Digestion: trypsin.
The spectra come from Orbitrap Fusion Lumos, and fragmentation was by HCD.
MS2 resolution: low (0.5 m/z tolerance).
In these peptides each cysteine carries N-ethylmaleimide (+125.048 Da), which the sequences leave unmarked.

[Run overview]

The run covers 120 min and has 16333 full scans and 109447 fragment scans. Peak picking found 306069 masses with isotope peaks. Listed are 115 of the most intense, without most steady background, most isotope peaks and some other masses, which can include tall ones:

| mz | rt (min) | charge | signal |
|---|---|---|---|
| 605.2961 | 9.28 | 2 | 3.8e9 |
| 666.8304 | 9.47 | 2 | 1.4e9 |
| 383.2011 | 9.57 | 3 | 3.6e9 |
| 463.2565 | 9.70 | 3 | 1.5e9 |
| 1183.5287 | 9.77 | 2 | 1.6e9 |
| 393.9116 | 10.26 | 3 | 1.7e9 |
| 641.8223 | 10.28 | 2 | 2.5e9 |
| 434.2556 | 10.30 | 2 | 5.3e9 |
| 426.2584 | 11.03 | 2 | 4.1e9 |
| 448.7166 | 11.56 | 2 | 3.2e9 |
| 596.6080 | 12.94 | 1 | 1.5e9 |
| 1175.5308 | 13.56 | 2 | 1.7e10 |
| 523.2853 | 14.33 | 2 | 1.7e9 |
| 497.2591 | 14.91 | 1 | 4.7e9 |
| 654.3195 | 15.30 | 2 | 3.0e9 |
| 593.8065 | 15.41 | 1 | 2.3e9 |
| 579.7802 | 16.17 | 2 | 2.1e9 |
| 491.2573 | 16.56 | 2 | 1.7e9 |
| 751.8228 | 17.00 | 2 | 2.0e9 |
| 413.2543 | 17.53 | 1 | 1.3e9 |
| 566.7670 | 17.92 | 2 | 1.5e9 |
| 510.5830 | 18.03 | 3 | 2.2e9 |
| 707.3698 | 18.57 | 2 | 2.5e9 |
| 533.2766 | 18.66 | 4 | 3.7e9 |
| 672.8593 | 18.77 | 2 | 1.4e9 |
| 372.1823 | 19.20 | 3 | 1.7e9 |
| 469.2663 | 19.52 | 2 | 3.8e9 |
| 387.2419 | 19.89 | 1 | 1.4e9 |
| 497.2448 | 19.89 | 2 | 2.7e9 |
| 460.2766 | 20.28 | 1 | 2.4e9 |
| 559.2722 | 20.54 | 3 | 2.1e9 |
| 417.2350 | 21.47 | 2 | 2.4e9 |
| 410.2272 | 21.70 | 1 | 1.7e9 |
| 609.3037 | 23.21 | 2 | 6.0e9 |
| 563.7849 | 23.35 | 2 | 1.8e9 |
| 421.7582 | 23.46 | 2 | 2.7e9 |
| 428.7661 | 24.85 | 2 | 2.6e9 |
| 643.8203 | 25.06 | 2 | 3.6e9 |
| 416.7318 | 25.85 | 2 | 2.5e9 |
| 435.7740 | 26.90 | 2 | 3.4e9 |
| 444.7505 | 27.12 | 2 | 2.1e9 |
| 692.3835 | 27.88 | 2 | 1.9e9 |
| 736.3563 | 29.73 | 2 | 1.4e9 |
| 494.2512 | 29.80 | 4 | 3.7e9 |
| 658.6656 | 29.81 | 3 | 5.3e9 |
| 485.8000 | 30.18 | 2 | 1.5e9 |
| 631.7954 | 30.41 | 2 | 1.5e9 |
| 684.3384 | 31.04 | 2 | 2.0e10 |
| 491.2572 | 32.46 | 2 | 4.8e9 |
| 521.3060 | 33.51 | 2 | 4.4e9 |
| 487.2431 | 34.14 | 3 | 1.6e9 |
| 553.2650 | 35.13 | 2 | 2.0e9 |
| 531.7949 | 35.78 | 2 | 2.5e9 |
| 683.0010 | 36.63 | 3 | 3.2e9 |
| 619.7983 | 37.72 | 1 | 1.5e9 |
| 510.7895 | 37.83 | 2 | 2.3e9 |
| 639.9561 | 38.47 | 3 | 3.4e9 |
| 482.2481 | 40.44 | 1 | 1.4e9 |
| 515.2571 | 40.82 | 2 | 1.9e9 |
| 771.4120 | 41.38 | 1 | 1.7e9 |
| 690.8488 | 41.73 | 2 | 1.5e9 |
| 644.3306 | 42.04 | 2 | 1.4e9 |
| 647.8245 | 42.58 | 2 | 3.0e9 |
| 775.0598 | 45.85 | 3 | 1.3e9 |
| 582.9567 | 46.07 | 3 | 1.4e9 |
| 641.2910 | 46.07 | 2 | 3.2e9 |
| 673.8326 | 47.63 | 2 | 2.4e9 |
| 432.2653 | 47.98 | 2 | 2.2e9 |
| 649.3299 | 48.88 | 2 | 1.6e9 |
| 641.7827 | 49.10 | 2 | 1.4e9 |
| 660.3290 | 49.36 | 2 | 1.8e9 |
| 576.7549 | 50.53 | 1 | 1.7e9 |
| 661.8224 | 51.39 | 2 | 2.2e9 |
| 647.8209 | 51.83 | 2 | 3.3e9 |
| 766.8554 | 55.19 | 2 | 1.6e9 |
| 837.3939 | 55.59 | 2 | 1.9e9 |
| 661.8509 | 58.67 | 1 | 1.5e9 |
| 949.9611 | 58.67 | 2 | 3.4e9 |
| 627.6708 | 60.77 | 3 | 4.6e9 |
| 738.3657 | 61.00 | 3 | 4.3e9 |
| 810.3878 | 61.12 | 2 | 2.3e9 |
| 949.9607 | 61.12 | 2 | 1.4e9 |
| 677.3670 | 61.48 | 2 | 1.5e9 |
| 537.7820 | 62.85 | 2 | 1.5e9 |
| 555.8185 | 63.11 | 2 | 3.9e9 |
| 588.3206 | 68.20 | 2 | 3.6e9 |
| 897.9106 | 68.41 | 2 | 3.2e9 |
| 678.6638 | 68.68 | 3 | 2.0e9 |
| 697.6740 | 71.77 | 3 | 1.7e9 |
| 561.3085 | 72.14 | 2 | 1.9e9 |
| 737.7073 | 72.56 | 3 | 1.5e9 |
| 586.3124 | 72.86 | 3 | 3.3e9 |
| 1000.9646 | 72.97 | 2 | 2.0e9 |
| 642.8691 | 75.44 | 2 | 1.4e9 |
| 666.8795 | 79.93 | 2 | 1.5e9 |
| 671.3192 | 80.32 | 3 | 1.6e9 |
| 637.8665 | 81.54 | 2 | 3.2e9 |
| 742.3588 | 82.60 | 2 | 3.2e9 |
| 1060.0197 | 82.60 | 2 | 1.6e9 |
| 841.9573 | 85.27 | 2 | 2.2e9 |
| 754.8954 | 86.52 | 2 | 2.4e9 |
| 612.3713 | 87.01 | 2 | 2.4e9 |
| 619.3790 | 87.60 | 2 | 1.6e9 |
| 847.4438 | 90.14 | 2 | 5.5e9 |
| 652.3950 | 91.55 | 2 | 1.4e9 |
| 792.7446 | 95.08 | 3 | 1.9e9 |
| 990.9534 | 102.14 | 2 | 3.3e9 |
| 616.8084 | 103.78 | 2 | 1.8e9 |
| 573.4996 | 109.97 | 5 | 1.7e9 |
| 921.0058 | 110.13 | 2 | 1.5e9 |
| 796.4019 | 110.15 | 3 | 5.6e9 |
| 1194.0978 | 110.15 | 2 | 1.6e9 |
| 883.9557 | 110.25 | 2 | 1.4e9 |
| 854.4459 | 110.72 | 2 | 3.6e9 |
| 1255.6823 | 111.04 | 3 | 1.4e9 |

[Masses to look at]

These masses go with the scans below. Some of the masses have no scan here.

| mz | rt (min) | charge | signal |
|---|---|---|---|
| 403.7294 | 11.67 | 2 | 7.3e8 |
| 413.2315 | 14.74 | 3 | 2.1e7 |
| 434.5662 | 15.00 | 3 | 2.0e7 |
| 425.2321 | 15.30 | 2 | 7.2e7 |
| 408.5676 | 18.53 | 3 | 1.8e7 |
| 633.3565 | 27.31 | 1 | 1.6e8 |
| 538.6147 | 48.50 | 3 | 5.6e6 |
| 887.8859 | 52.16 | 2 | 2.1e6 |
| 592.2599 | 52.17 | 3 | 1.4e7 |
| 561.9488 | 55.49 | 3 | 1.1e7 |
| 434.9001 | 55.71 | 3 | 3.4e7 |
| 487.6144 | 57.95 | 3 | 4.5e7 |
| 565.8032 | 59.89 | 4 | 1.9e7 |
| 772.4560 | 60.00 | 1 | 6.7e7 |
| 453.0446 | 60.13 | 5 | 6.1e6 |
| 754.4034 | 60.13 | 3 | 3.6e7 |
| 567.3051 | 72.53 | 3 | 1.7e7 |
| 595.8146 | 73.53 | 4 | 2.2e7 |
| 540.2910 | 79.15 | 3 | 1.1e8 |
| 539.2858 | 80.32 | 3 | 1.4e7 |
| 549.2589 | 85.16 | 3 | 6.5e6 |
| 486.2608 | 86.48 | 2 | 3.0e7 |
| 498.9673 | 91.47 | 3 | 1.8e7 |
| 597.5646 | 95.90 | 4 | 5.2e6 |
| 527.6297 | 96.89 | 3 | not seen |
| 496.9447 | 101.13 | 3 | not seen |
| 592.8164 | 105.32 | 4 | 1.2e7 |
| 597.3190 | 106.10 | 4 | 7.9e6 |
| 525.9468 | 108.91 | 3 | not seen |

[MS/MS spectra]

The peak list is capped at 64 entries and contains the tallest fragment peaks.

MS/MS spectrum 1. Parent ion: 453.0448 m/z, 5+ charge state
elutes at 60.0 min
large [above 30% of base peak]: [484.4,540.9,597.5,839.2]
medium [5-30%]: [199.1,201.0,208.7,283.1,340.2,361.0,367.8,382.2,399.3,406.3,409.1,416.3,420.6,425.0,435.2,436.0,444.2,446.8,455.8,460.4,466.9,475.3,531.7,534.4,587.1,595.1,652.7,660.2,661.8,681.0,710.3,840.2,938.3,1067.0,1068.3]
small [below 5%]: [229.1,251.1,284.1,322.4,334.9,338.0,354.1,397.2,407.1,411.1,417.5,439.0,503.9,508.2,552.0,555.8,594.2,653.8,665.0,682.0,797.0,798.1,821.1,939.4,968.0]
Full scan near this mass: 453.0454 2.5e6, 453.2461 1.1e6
Interpreted peaks: 416.3 [y(3) +IRK]; 455.8 [y(7)^2+]; 484.4 [y(8)^2+ +G]; 540.9 [y(9)^2+ +I]; 597.5 [y(10)^2+ +I]; 661.8 [y(11)^2+ +E]; 409.1 [b(4)]; 508.2 [b(5) +V]; 710.3 [b(7) +SD]; 839.2 [b(8) +E]; 420.6 [b(8)^2+]; 938.3 [b(9) +V]; 652.7 [y(11)-18^2+]; 399.3 [y(6)^2+ or y(3)-17]; 534.4 [b(10)^2+ or b(15)^3+]; 840.2 [b(8) 13C]; 939.4 [b(9) 13C]
Putative peptide: GTLHVSDEVEIIGIHEDIRK via the M+1 peak [near certain]

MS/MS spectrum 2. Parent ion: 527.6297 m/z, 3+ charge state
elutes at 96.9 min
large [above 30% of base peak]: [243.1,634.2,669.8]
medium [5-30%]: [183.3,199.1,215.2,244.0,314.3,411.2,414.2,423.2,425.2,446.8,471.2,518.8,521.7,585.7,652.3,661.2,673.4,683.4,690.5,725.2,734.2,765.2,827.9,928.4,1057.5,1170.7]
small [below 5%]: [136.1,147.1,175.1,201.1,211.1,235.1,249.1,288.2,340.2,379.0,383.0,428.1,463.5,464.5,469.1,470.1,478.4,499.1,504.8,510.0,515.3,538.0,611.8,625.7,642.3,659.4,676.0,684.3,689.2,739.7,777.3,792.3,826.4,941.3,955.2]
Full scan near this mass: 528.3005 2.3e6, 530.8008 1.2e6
Interpreted peaks: 175.1 [y(1) +R]; 288.2 [y(2) +I]; 425.2 [y(3) +H]; 652.3 [y(5) +NL]; 928.4 [y(7) +YI]; 1057.5 [y(8) +E]; 1170.7 [y(9) +L]; 585.7 [y(9)^2+]; 423.2 [y(10)^3+ +P]; 669.8 [y(11)^2+ +A]; 446.8 [y(11)^3+]; 734.2 [y(12)^2+ +E]; 243.1 [b(2) +LE]; 314.3 [b(3) +A]; 411.2 [b(4) +P]; 215.2 [a(2)]; 634.2 [y(10)^2+ or y(5)-18]; 521.7 [p-18^3+]; 136.1 [imm Y]
Putative peptide: LEAPLEYINLHIR [near certain]

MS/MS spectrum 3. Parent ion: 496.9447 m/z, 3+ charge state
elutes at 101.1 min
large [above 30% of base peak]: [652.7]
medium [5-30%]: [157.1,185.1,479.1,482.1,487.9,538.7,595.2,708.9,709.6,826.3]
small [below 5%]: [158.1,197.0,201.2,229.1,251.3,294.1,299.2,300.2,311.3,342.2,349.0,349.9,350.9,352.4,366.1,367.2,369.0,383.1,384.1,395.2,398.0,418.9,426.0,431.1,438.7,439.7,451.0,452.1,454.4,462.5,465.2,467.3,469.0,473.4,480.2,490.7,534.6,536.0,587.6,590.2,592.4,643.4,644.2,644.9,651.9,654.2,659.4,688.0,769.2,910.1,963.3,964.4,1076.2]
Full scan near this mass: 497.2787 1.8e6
Interpreted peaks: 294.1 [y(2) +FK]; 826.3 [y(7)]; 595.2 [y(10)^2+ +IIH]; 652.7 [y(11)^2+ +D]; 709.6 [y(12)^2+ +L]; 185.1 [b(2) +AL]; 300.2 [b(3) +D]; 157.1 [a(2)]; 482.1 [y(8)^2+ or b(9)-18^2+]; 538.7 [y(9)^2+ or b(10)-18^2+]
Putative peptide: ALDIIHGFNITFK [near certain]

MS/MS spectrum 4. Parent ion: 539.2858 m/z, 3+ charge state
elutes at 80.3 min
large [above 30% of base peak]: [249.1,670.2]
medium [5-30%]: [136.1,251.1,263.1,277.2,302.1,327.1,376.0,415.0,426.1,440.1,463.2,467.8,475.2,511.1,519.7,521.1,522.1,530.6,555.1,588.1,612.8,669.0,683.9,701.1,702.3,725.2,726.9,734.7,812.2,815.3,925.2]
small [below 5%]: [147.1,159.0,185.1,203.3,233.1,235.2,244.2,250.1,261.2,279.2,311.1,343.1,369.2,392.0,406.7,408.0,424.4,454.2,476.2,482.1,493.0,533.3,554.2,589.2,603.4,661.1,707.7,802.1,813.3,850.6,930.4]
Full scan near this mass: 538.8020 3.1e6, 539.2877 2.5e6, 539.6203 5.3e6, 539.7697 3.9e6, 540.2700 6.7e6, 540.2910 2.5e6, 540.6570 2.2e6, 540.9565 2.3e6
Interpreted peaks: 475.2 [y(4)]; 588.1 [y(5) +L]; 725.2 [y(6) +H]; 812.2 [y(7) +S]; 406.7 [y(7)^2+]; 925.2 [y(8) +L]; 463.2 [y(8)^2+]; 519.7 [y(9)^2+ +I]; 555.1 [y(10)^2+ +A]; 612.8 [y(11)^2+ +D]; 670.2 [y(12)^2+ +D]; 726.9 [y(13)^2+ +L]; 277.2 [b(2) +YL]; 392.0 [b(3) +D]; 343.1 [y(3)-18]; 249.1 [a(2)]; 589.2 [y(5) 13C]; 813.3 [y(7) 13C]
Putative peptide: YLDDAILSHLNSVR [near certain]

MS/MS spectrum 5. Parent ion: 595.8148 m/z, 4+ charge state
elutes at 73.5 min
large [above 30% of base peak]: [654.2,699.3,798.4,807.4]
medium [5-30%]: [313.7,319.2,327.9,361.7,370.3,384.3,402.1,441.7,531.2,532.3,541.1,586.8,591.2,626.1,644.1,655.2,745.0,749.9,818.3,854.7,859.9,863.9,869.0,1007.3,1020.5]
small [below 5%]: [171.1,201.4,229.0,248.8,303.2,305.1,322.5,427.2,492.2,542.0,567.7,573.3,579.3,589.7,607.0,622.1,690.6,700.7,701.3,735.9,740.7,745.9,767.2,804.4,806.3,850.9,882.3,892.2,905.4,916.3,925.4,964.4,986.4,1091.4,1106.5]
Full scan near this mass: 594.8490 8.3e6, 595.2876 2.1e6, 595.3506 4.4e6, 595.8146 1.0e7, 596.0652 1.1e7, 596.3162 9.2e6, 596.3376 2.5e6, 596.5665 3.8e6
Interpreted peaks: 303.2 [y(2) +QR]; 402.1 [y(3) +V]; 531.2 [y(4) +E]; 644.1 [y(5) +I]; 892.2 [y(7) +FT]; 1007.3 [y(8) +D]; 1106.5 [y(9) +V]; 622.1 [y(10)^2+ +H]; 699.3 [y(12)^2+ +PG]; 749.9 [y(13)^2+ +T]; 807.4 [y(14)^2+ +D]; 863.9 [y(15)^2+ +I]; 427.2 [b(4)]; 541.1 [b(5) +N]; 654.2 [b(6) +I]; 767.2 [b(7) +I]; 882.3 [b(8) +D]; 818.3 [b(15)^2+]; 869.0 [b(16)^2+ +T]; 925.4 [b(17)^2+ +I]; 798.4 [y(14)-18^2+]; 859.9 [b(16)-18^2+]; 327.9 [b(3) or b(6)^2+]; 532.3 [y(4) 13C]; 542.0 [b(5) 13C]; 655.2 [b(6) 13C]
Putative peptide: GNRVNIIDTPGHVDFTIEVQR [near certain]

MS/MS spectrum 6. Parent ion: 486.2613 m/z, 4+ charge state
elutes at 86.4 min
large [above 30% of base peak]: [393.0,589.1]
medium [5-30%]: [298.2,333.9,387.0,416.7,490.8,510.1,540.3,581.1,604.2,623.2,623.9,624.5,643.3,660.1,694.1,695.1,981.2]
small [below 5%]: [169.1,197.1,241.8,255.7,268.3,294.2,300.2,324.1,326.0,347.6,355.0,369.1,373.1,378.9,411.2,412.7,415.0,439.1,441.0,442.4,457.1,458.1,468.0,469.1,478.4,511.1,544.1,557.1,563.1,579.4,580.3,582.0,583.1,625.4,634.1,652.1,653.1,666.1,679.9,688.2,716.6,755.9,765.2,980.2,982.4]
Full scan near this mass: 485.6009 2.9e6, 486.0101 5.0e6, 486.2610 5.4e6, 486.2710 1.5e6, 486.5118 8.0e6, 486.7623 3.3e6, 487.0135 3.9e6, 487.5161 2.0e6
Interpreted peaks: 294.2 [y(2) +FK]; 457.1 [y(3) +Y]; 643.3 [y(4) +W]; 540.3 [y(8)^2+]; 589.1 [y(9)^2+ +P]; 393.0 [y(9)^3+]; 624.5 [y(10)^2+ +A]; 660.1 [y(11)^2+ +A]; 604.2 [y(16)^3+]; 326.0 [b(3) +MGH]; 510.1 [b(5) +IA]; 623.2 [b(6) +L]; 694.1 [b(7) +A]; 765.2 [b(8) +A]; 511.1 [b(5) 13C]; 695.1 [b(7) 13C]
Putative peptide: MGHIALAAPVSHIWYFK via the M+1 peak [very likely]

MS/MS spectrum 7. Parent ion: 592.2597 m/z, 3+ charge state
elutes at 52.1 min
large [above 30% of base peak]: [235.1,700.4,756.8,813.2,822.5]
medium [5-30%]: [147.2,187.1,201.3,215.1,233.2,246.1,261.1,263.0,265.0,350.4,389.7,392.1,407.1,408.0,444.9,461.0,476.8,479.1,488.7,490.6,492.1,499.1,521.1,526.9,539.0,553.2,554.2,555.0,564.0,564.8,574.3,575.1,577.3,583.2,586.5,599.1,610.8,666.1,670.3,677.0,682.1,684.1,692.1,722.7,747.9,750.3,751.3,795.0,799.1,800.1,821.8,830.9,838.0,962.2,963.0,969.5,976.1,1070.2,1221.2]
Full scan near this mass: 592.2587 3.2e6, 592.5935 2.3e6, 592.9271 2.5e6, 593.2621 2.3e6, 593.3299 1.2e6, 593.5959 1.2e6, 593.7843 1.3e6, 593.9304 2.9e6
Interpreted peaks: 599.1 [y(5)]; 700.4 [y(6) +T]; 350.4 [y(6)^2+]; 813.2 [y(7) +I]; 407.1 [y(7)^2+]; 976.1 [y(8) +Y]; 488.7 [y(8)^2+]; 553.2 [y(9)^2+ +E]; 610.8 [y(10)^2+ +D]; 692.1 [y(11)^2+ +Y]; 756.8 [y(12)^2+ +E]; 822.5 [y(13)^2+ +M]; 263.0 [b(2) +MM]; 392.1 [b(3) +E]; 799.1 [b(6) +YDE]; 962.2 [b(7) +Y]; 682.1 [y(6)-18]; 747.9 [y(12)-18^2+]; 235.1 [a(2)]; 586.5 [p-18^3+]; 800.1 [b(6) 13C]; 963.0 [b(7) 13C]
Putative peptide: MMEYDEYITSDHIK [near certain]

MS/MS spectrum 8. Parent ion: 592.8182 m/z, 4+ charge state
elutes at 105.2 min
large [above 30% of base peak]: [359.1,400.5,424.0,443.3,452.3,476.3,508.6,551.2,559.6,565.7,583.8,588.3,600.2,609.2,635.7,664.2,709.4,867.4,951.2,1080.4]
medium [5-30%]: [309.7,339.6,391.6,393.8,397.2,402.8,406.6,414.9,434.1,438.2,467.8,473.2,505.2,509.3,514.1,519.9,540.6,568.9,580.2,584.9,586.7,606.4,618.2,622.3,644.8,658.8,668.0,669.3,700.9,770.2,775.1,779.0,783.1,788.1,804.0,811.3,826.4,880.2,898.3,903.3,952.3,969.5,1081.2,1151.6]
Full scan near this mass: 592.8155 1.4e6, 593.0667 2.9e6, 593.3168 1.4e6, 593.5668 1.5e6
Interpreted peaks: 551.2 [y(5)]; 664.2 [y(6) +L]; 811.3 [y(7) +F]; 880.2 [y(8) +S(-h2o)]; 951.2 [y(9) +A]; 476.3 [y(9)^2+]; 1080.4 [y(10) +E]; 540.6 [y(10)^2+]; 1151.6 [y(11) +A]; 783.1 [y(15)^2+]; 826.4 [y(16)^2+ +S]; 505.2 [b(5)]; 618.2 [b(6) +L]; 309.7 [b(6)^2+]; 402.8 [b(8)^2+ +VS]; 903.3 [b(9) +V]; 452.3 [b(9)^2+]; 508.6 [b(10)^2+ +L]; 565.7 [b(11)^2+ +N]; 609.2 [b(12)^2+ +S]; 644.8 [b(13)^2+ +A]; 709.4 [b(14)^2+ +E]; 359.1 [y(3)-18 or b(7)^2+]; 406.6 [b(12)^3+ or y(7)^2+]; 600.2 [b(6)-18 or b(12)-18^2+]; 635.7 [b(19)^3+ or b(13)-18^2+]; 588.3 [p-18^4+]; 952.3 [y(9) 13C]
Putative peptide: RPGGHLVSVLNSAEAS(-h2o)FLSSMVK [likely] or RPGGHLVSVLNS(-h2o)AEASFLSSMVK [long shot] or RPGGHLVSVLNSAE(-h2o)ASFLSSMVK [long shot]

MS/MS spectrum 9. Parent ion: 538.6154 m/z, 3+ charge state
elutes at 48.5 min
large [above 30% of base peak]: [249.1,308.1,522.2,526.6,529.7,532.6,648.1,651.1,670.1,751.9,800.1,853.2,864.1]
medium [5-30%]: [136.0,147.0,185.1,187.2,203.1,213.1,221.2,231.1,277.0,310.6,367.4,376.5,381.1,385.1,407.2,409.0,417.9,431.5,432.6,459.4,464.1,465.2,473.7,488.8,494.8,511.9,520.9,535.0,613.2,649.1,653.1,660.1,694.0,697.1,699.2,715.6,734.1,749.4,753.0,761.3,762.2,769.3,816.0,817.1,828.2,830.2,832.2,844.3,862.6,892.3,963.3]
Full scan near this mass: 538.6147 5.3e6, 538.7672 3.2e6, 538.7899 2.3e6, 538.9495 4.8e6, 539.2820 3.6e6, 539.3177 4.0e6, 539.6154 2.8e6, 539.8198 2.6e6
Interpreted peaks: 407.2 [y(3) +MTR]; 522.2 [y(4) +D]; 651.1 [y(5) +E]; 751.9 [y(6) +T]; 376.5 [y(6)^2+]; 853.2 [y(7) +T]; 715.6 [y(12)^2+]; 185.1 [b(2) +IA]; 535.0 [b(5) +HVN]; 648.1 [b(6) +L]; 761.3 [b(7) +L]; 381.1 [b(7)^2+]; 431.5 [b(8)^2+ +T]; 963.3 [b(9) +T]; 670.1 [b(12)^2+ +EDM]; 734.1 [y(6)-18]; 844.3 [b(8)-18]; 532.6 [p-18^3+]; 649.1 [b(6) 13C]; 753.0 [y(6) 13C]; 762.2 [b(7) 13C]
Putative peptide: IAHVNLLTTEDMTR [very likely]

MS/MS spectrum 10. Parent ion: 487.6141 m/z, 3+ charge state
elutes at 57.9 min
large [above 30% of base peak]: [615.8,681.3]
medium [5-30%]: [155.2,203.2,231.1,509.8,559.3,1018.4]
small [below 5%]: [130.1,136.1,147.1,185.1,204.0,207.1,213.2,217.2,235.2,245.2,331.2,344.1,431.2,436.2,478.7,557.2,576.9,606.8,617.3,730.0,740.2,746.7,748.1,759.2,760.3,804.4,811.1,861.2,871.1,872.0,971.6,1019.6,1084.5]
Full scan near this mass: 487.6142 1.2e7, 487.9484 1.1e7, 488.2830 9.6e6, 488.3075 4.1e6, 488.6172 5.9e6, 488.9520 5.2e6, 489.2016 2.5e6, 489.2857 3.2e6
Interpreted peaks: 147.1 [y(1) +K]; 1018.4 [y(9)]; 509.8 [y(9)^2+]; 559.3 [y(10)^2+ +V]; 615.8 [y(11)^2+ +L]; 681.3 [y(12)^2+ +M]; 231.1 [b(2) +VM]; 344.1 [b(3) +L]; 203.2 [a(2)]
Putative peptide: VMLVFGTRPEAIK [near certain]

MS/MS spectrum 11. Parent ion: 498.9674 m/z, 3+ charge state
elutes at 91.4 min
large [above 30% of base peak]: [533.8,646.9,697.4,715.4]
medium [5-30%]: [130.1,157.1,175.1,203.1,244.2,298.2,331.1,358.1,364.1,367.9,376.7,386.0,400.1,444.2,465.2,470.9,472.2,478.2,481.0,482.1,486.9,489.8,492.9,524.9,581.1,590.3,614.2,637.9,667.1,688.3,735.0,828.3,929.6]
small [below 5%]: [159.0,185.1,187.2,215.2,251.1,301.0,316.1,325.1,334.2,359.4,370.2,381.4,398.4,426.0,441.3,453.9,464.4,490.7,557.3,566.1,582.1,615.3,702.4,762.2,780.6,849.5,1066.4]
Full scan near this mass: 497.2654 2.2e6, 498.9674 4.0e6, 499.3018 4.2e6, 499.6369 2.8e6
Interpreted peaks: 244.2 [y(2) +PK]; 331.1 [y(3) +S]; 444.2 [y(4) +L]; 557.3 [y(5) +L]; 715.4 [y(7) +TG]; 358.1 [y(7)^2+]; 929.6 [y(9) +TI]; 533.8 [y(10)^2+ +H]; 590.3 [y(11)^2+ +L]; 646.9 [y(12)^2+ +I]; 697.4 [y(13)^2+ +T]; 203.1 [b(2) +TT]; 316.1 [b(3) +I]; 334.2 [b(6)^2+ +LHT]; 441.3 [b(8)^2+ +IT]; 130.1 [y(1)-17]; 524.9 [y(10)-18^2+]; 637.9 [y(12)-18^2+]; 688.3 [y(13)-18^2+]; 185.1 [b(2)-18]; 298.2 [b(3)-18]; 175.1 [a(2)]; 492.9 [p-18^3+]
Putative peptide: TTILHTITGLLSPK [near certain]

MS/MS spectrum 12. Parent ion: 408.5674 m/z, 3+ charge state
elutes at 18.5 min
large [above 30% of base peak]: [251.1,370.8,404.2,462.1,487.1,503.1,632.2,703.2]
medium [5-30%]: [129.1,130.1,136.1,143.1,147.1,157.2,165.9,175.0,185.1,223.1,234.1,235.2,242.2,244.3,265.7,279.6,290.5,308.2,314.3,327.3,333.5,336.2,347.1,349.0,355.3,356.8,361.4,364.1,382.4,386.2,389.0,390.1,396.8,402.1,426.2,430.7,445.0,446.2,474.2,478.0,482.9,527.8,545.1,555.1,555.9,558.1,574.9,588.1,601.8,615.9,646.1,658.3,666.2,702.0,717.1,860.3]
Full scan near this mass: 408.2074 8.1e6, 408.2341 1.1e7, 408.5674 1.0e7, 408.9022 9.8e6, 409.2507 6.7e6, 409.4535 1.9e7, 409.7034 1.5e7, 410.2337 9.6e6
Interpreted peaks: 147.1 [y(1) +K]; 347.1 [y(3) +SL]; 404.2 [y(4) +G]; 503.1 [y(5) +V]; 666.2 [y(6) +Y]; 333.5 [y(6)^2+]; 860.3 [y(8) +GH]; 487.1 [y(9)^2+ +I]; 555.9 [y(10)^2+ +H]; 370.8 [y(10)^3+]; 251.1 [b(2) +LH]; 364.1 [b(3) +I]; 558.1 [b(5) +GH]; 279.6 [b(5)^2+]; 361.4 [b(6)^2+ +Y]; 482.9 [b(9)^2+ +VGS]; 386.2 [y(4)-18]; 223.1 [a(2)]; 336.2 [a(3)]; 136.1 [imm Y]
Putative peptide: LHIGHYVGSLK [near certain]

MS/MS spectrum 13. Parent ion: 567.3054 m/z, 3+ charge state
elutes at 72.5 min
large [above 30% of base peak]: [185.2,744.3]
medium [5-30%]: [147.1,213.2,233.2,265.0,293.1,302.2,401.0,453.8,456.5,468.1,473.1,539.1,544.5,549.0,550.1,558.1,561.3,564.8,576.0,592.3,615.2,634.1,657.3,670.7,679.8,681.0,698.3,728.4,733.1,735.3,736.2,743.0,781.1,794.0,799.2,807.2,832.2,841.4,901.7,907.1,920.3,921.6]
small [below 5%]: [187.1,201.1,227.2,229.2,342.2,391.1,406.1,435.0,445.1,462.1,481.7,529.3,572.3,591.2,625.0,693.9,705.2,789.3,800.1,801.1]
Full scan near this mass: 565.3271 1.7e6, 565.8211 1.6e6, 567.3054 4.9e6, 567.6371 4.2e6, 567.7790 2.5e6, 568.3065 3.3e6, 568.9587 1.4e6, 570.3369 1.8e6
Interpreted peaks: 615.2 [y(10)^2+]; 679.8 [y(11)^2+ +E]; 453.8 [y(11)^3+]; 744.3 [y(12)^2+ +E]; 794.0 [y(13)^2+ +V]; 213.2 [b(2) +LV]; 342.2 [b(3) +E]; 901.7 [b(8)]; 185.2 [a(2)]; 564.8 [y(9)^2+ or b(10)^2+]; 698.3 [b(12)-17^2+ or b(12)-18^2+]; 561.3 [p-18^3+]
Putative peptide: LVEETTDINLHFIR [near certain]

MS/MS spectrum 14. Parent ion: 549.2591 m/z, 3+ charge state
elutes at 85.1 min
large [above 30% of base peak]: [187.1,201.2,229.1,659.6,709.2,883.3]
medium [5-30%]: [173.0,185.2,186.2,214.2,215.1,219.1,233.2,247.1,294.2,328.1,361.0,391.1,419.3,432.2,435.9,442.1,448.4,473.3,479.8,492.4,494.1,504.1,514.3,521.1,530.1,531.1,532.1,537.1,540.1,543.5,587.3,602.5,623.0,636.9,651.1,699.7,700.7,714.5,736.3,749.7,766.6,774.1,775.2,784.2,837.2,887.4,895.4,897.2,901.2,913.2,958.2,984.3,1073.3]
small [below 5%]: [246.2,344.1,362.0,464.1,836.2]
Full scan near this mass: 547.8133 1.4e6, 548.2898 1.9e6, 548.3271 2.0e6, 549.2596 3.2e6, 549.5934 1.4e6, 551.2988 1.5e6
Interpreted peaks: 887.4 [y(7)]; 479.8 [y(8)^2+ +A]; 1073.3 [y(9) +D]; 537.1 [y(9)^2+]; 709.2 [y(12)^2+ +VNM]; 473.3 [y(12)^3+]; 229.1 [b(2) +DL]; 328.1 [b(3) +V]; 442.1 [b(4) +N]; 201.2 [a(2)]; 659.6 [y(11)^2+ or y(5)]; 543.5 [p-18^3+]
Putative peptide: DLVNMDAIDEFRAH [near certain]

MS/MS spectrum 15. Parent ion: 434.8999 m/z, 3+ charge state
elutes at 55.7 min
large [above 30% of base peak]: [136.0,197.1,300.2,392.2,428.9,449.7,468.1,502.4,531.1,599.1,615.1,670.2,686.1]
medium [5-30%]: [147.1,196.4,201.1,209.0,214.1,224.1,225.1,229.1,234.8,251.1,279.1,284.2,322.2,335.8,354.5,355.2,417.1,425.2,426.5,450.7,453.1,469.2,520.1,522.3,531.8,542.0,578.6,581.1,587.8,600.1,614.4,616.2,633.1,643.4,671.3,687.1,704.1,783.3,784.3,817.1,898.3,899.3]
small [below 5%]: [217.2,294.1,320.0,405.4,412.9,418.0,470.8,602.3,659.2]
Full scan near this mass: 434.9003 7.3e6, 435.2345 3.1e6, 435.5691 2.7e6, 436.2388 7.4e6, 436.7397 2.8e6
Interpreted peaks: 147.1 [y(1) +K]; 284.2 [y(2) +H]; 355.2 [y(3) +A]; 468.1 [y(4) +I]; 234.8 [y(4)^2+]; 599.1 [y(5) +M]; 300.2 [y(5)^2+]; 670.2 [y(6) +A]; 335.8 [y(6)^2+]; 783.3 [y(7) +L]; 392.2 [y(7)^2+]; 898.3 [y(8) +D]; 449.7 [y(8)^2+]; 531.1 [y(9)^2+ +Y]; 354.5 [y(9)^3+]; 587.8 [y(10)^2+ +L]; 520.1 [b(4)]; 633.1 [b(5) +L]; 225.1 [b(2)-17]; 214.1 [a(2)]; 428.9 [p-18^3+]; 136.0 [imm Y]; 469.2 [y(4) 13C]; 600.1 [y(5) 13C]; 671.3 [y(6) 13C]; 784.3 [y(7) 13C]; 899.3 [y(8) 13C]
Putative peptide: QLYDLAMIAHK [near certain]

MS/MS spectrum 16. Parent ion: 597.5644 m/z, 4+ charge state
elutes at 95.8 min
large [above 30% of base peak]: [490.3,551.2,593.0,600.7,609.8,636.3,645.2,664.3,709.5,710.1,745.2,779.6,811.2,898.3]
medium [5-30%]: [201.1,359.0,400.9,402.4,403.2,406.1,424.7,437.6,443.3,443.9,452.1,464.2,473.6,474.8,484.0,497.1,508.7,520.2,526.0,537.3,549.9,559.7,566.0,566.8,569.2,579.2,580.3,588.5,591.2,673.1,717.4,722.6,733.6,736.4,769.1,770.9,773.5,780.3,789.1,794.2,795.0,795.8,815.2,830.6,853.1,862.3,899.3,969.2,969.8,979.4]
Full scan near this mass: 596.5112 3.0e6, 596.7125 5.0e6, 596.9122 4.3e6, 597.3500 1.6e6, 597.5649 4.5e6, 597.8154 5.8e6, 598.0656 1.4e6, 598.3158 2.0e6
Interpreted peaks: 464.2 [y(4)]; 551.2 [y(5) +S]; 664.3 [y(6) +L]; 811.2 [y(7) +F]; 898.3 [y(8) +S]; 549.9 [y(10)^2+ +EA]; 717.4 [b(7)]; 508.7 [b(10)^2+ +SVL]; 609.8 [b(12)^2+ +N(deam)S]; 645.2 [b(13)^2+ +A]; 710.1 [b(14)^2+ +E]; 745.2 [b(15)^2+ +A]; 789.1 [b(16)^2+ +S]; 862.3 [b(17)^2+ +F]; 600.7 [b(12)-18^2+]; 593.0 [p-18^4+]; 899.3 [y(8) 13C]
Putative peptide: RPGGHLVSVLN(deam)SAEASFLSSMVK [very likely]

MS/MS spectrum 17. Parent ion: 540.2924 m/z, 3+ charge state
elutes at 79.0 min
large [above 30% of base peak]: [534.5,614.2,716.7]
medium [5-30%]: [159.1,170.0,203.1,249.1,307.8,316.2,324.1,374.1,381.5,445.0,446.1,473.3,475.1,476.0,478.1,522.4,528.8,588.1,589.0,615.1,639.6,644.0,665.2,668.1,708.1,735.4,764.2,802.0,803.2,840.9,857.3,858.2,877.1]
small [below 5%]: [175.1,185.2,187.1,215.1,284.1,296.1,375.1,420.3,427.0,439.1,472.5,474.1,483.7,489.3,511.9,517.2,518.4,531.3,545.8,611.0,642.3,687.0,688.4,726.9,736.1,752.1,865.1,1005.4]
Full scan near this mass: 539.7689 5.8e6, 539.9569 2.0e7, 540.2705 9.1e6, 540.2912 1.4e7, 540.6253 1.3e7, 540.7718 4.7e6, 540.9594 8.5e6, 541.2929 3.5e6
Interpreted peaks: 517.2 [y(4)]; 614.2 [y(5) +P]; 307.8 [y(5)^2+]; 639.6 [y(11)^2+]; 668.1 [y(12)^2+ +G]; 716.7 [y(13)^2+ +P]; 478.1 [y(13)^3+]; 284.1 [b(2) +WP]; 857.3 [b(8)]
Putative peptide: WPGGMLTNFPTIRK via the M+1 peak [very likely]

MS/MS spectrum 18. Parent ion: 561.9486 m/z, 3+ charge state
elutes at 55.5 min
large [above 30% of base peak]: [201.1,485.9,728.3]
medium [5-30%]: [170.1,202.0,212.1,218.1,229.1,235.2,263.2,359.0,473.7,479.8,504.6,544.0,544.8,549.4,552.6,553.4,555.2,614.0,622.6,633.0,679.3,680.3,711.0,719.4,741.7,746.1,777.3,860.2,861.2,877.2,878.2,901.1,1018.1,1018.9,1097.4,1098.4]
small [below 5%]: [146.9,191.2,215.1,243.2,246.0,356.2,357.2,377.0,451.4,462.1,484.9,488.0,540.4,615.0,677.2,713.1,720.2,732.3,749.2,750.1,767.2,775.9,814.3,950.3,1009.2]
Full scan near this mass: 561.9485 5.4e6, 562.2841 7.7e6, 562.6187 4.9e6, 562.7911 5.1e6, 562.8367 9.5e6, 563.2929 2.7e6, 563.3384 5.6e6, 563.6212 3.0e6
Interpreted peaks: 146.9 [y(1) +K]; 484.9 [y(5)]; 614.0 [y(6) +E]; 713.1 [y(7) +V]; 814.3 [y(8) +T]; 901.1 [y(9) +S]; 1097.4 [y(11) +PV]; 549.4 [y(11)^2+]; 622.6 [y(12)^2+ +F]; 728.3 [y(14)^2+ +PN]; 229.1 [b(2) +DI]; 719.4 [y(14)-18^2+]; 201.1 [a(2)]; 485.9 [y(14)^3+ or b(9)^2+]; 615.0 [y(6) 13C]; 1098.4 [y(11) 13C]
Putative peptide: DIPNFPVSTVEGHSGK [near certain]

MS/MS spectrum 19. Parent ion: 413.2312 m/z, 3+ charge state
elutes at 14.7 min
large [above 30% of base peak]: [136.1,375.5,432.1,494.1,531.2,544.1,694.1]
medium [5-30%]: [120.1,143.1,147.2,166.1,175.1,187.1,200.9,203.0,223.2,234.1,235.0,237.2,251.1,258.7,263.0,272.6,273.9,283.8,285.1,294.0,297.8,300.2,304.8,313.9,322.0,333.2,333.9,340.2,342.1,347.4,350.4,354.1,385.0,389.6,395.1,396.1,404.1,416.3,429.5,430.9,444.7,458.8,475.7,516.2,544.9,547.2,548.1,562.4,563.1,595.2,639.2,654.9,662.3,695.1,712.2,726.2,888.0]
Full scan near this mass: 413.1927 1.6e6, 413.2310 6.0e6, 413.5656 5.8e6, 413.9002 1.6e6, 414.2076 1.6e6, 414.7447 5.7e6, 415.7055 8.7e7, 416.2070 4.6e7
Interpreted peaks: 175.1 [y(1) +R]; 432.1 [y(4) +GSL]; 531.2 [y(5) +V]; 694.1 [y(6) +Y]; 416.3 [y(7)^2+ +H]; 444.7 [y(8)^2+ +G]; 494.1 [y(9)^2+ +V]; 563.1 [y(10)^2+ +H]; 375.5 [y(10)^3+]; 251.1 [b(2) +LH]; 544.1 [b(5) +VGH]; 272.6 [b(5)^2+]; 354.1 [b(6)^2+ +Y]; 475.7 [b(9)^2+ +VGS]; 322.0 [a(3)]; 136.1 [imm Y]; 544.9 [b(5) 13C]; 695.1 [y(6) 13C]
Putative peptide: LHVGHYVGSLR [near certain]

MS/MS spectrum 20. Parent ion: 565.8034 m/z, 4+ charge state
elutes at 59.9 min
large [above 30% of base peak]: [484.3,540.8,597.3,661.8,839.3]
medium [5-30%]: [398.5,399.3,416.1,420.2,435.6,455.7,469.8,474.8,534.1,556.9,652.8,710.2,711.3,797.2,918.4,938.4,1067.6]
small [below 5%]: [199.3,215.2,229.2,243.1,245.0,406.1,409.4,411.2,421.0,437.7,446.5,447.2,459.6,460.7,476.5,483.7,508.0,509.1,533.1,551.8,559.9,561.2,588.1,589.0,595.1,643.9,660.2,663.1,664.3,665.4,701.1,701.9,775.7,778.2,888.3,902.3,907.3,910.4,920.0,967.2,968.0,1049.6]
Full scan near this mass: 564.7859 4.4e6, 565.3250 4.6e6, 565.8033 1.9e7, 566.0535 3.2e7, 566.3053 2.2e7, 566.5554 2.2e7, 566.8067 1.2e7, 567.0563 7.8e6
Interpreted peaks: 416.1 [y(3) +IRK]; 660.2 [y(5) +ED]; 797.2 [y(6) +H]; 910.4 [y(7) +I]; 455.7 [y(7)^2+]; 484.3 [y(8)^2+ +G]; 540.8 [y(9)^2+ +I]; 597.3 [y(10)^2+ +I]; 661.8 [y(11)^2+ +E]; 711.3 [y(12)^2+ +V]; 474.8 [y(12)^3+]; 508.0 [b(5)]; 595.1 [b(6) +S]; 710.2 [b(7) +D]; 839.3 [b(8) +E]; 420.2 [b(8)^2+]; 938.4 [b(9) +V]; 469.8 [b(9)^2+]; 1067.6 [b(10) +E]; 652.8 [y(11)-18^2+]; 435.6 [y(11)-18^3+]
Putative peptide: GTLHVSDEVEIIGIHEDIRK [near certain]

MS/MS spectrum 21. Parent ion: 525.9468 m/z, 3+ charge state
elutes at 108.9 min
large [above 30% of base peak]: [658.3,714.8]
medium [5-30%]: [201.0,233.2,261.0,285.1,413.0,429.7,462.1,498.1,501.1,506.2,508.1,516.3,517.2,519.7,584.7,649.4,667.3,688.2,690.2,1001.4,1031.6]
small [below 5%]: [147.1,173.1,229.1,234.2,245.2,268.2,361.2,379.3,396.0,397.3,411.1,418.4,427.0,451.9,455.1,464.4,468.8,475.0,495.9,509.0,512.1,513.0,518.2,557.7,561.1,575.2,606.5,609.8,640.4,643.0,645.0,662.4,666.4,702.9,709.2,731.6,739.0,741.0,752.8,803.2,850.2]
Interpreted peaks: 147.1 [y(1) +K]; 361.2 [y(3) +TL]; 462.1 [y(4) +T]; 575.2 [y(5) +L]; 690.2 [y(6) +D]; 1031.6 [y(8) +CI]; 516.3 [y(8)^2+]; 584.7 [y(9)^2+ +H]; 658.3 [y(10)^2+ +F]; 714.8 [y(11)^2+ +L]; 261.0 [b(2) +FL]; 1001.4 [b(7)]; 501.1 [b(7)^2+]; 557.7 [b(8)^2+ +L]; 233.2 [a(2)]
Putative peptide: FLFHCIDLTTLK [near certain]

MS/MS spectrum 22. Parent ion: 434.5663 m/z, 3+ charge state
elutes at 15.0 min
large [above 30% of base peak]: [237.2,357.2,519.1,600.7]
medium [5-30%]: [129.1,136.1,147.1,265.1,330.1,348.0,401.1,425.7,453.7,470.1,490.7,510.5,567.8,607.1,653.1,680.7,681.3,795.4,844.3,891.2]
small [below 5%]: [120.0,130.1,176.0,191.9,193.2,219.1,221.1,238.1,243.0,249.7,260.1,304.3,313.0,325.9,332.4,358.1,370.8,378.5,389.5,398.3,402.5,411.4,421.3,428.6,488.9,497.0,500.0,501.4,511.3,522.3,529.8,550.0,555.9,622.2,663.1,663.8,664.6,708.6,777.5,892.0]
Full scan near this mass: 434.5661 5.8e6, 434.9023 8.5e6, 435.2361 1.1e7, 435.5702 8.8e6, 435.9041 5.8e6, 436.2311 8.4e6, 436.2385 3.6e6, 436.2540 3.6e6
Interpreted peaks: 147.1 [y(1) +K]; 357.2 [y(3) +PL]; 795.4 [y(7)]; 398.3 [y(7)^2+]; 490.7 [y(9)^2+ +GQ]; 519.1 [y(10)^2+ +G]; 600.7 [y(11)^2+ +Y]; 265.1 [b(2) +TY]; 237.2 [a(2) or y(6)^3+]; 510.5 [y(10)-18^2+ or y(10)-17^2+]; 136.1 [imm Y]; 358.1 [y(3) 13C]
Putative peptide: TYGGQSTHIPLK [near certain]

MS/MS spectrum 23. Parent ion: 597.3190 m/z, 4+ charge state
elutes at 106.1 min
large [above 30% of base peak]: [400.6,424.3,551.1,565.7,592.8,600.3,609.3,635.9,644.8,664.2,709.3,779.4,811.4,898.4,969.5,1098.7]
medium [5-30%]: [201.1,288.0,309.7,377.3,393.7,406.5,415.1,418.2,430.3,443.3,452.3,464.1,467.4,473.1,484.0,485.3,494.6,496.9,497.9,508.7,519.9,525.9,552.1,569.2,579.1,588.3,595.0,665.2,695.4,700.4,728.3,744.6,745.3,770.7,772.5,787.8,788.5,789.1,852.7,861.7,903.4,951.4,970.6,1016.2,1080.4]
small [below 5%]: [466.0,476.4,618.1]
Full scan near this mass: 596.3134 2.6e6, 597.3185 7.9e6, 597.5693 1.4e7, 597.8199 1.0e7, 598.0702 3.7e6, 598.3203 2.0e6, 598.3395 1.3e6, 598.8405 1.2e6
Against scan 16, the neutral mass is about 0.98 Da lighter. The peaks in common include that scan's b(10)^2+, b(13)^2+, y(4), y(5), y(6), y(7) and y(8).
Interpreted peaks: 377.3 [y(3) +MVK]; 464.1 [y(4) +S]; 551.1 [y(5) +S]; 664.2 [y(6) +L]; 811.4 [y(7) +F]; 898.4 [y(8) +S]; 969.5 [y(9) +A]; 1098.7 [y(10) +E]; 309.7 [b(6)^2+]; 903.4 [b(9) +VSV]; 452.3 [b(9)^2+]; 508.7 [b(10)^2+ +L]; 565.7 [b(11)^2+ +N]; 609.3 [b(12)^2+ +S]; 644.8 [b(13)^2+ +A]; 430.3 [b(13)^3+]; 709.3 [b(14)^2+ +E]; 496.9 [b(15)^3+ +A]; 788.5 [b(16)^2+ +S]; 951.4 [y(9)-18]; 779.4 [b(16)-18^2+]; 406.5 [b(12)^3+ or y(7)^2+]; 600.3 [b(6)-18 or b(12)-18^2+]; 635.9 [b(13)-18^2+ or b(19)-18^3+]; 700.4 [b(7)-17 or b(14)-18^2+]; 592.8 [p-18^4+]; 552.1 [y(5) 13C]; 665.2 [y(6) 13C]; 970.6 [y(9) 13C]
Putative peptide: RPGGHLVSVLNSAEASFLSSMVK [near certain]

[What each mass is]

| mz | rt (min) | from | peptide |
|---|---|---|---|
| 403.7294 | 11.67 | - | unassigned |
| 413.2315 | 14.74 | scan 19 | LHVGHYVGSLR |
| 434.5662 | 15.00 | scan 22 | TYGGQSTHIPLK |
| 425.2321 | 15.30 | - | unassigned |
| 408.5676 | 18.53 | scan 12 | LHIGHYVGSLK |
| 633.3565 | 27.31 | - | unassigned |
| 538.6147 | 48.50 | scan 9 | IAHVNLLTTEDMTR |
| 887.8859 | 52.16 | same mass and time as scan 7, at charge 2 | MMEYDEYITSDHIK |
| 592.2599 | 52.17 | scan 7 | MMEYDEYITSDHIK |
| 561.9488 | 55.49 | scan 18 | DIPNFPVSTVEGHSGK |
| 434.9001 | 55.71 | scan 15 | QLYDLAMIAHK |
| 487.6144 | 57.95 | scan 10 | VMLVFGTRPEAIK |
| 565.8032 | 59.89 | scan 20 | GTLHVSDEVEIIGIHEDIRK |
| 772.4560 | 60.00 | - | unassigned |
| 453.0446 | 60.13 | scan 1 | GTLHVSDEVEIIGIHEDIRK via the M+1 peak |
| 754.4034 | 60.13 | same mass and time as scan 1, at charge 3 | GTLHVSDEVEIIGIHEDIRK via the M+1 peak |
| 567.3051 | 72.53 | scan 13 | LVEETTDINLHFIR |
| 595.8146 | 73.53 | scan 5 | GNRVNIIDTPGHVDFTIEVQR |
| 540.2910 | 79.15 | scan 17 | WPGGMLTNFPTIRK via the M+1 peak |
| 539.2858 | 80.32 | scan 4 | YLDDAILSHLNSVR |
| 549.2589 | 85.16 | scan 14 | DLVNMDAIDEFRAH |
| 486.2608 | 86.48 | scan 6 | MGHIALAAPVSHIWYFK via the M+1 peak |
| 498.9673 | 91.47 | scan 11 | TTILHTITGLLSPK |
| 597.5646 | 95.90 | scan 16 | RPGGHLVSVLN(deam)SAEASFLSSMVK |
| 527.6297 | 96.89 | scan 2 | LEAPLEYINLHIR |
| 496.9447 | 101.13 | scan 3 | ALDIIHGFNITFK |
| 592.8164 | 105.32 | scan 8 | RPGGHLVSVLNSAEAS(-h2o)FLSSMVK (site uncertain) |
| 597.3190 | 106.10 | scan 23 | RPGGHLVSVLNSAEASFLSSMVK |
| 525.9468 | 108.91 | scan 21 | FLFHCIDLTTLK |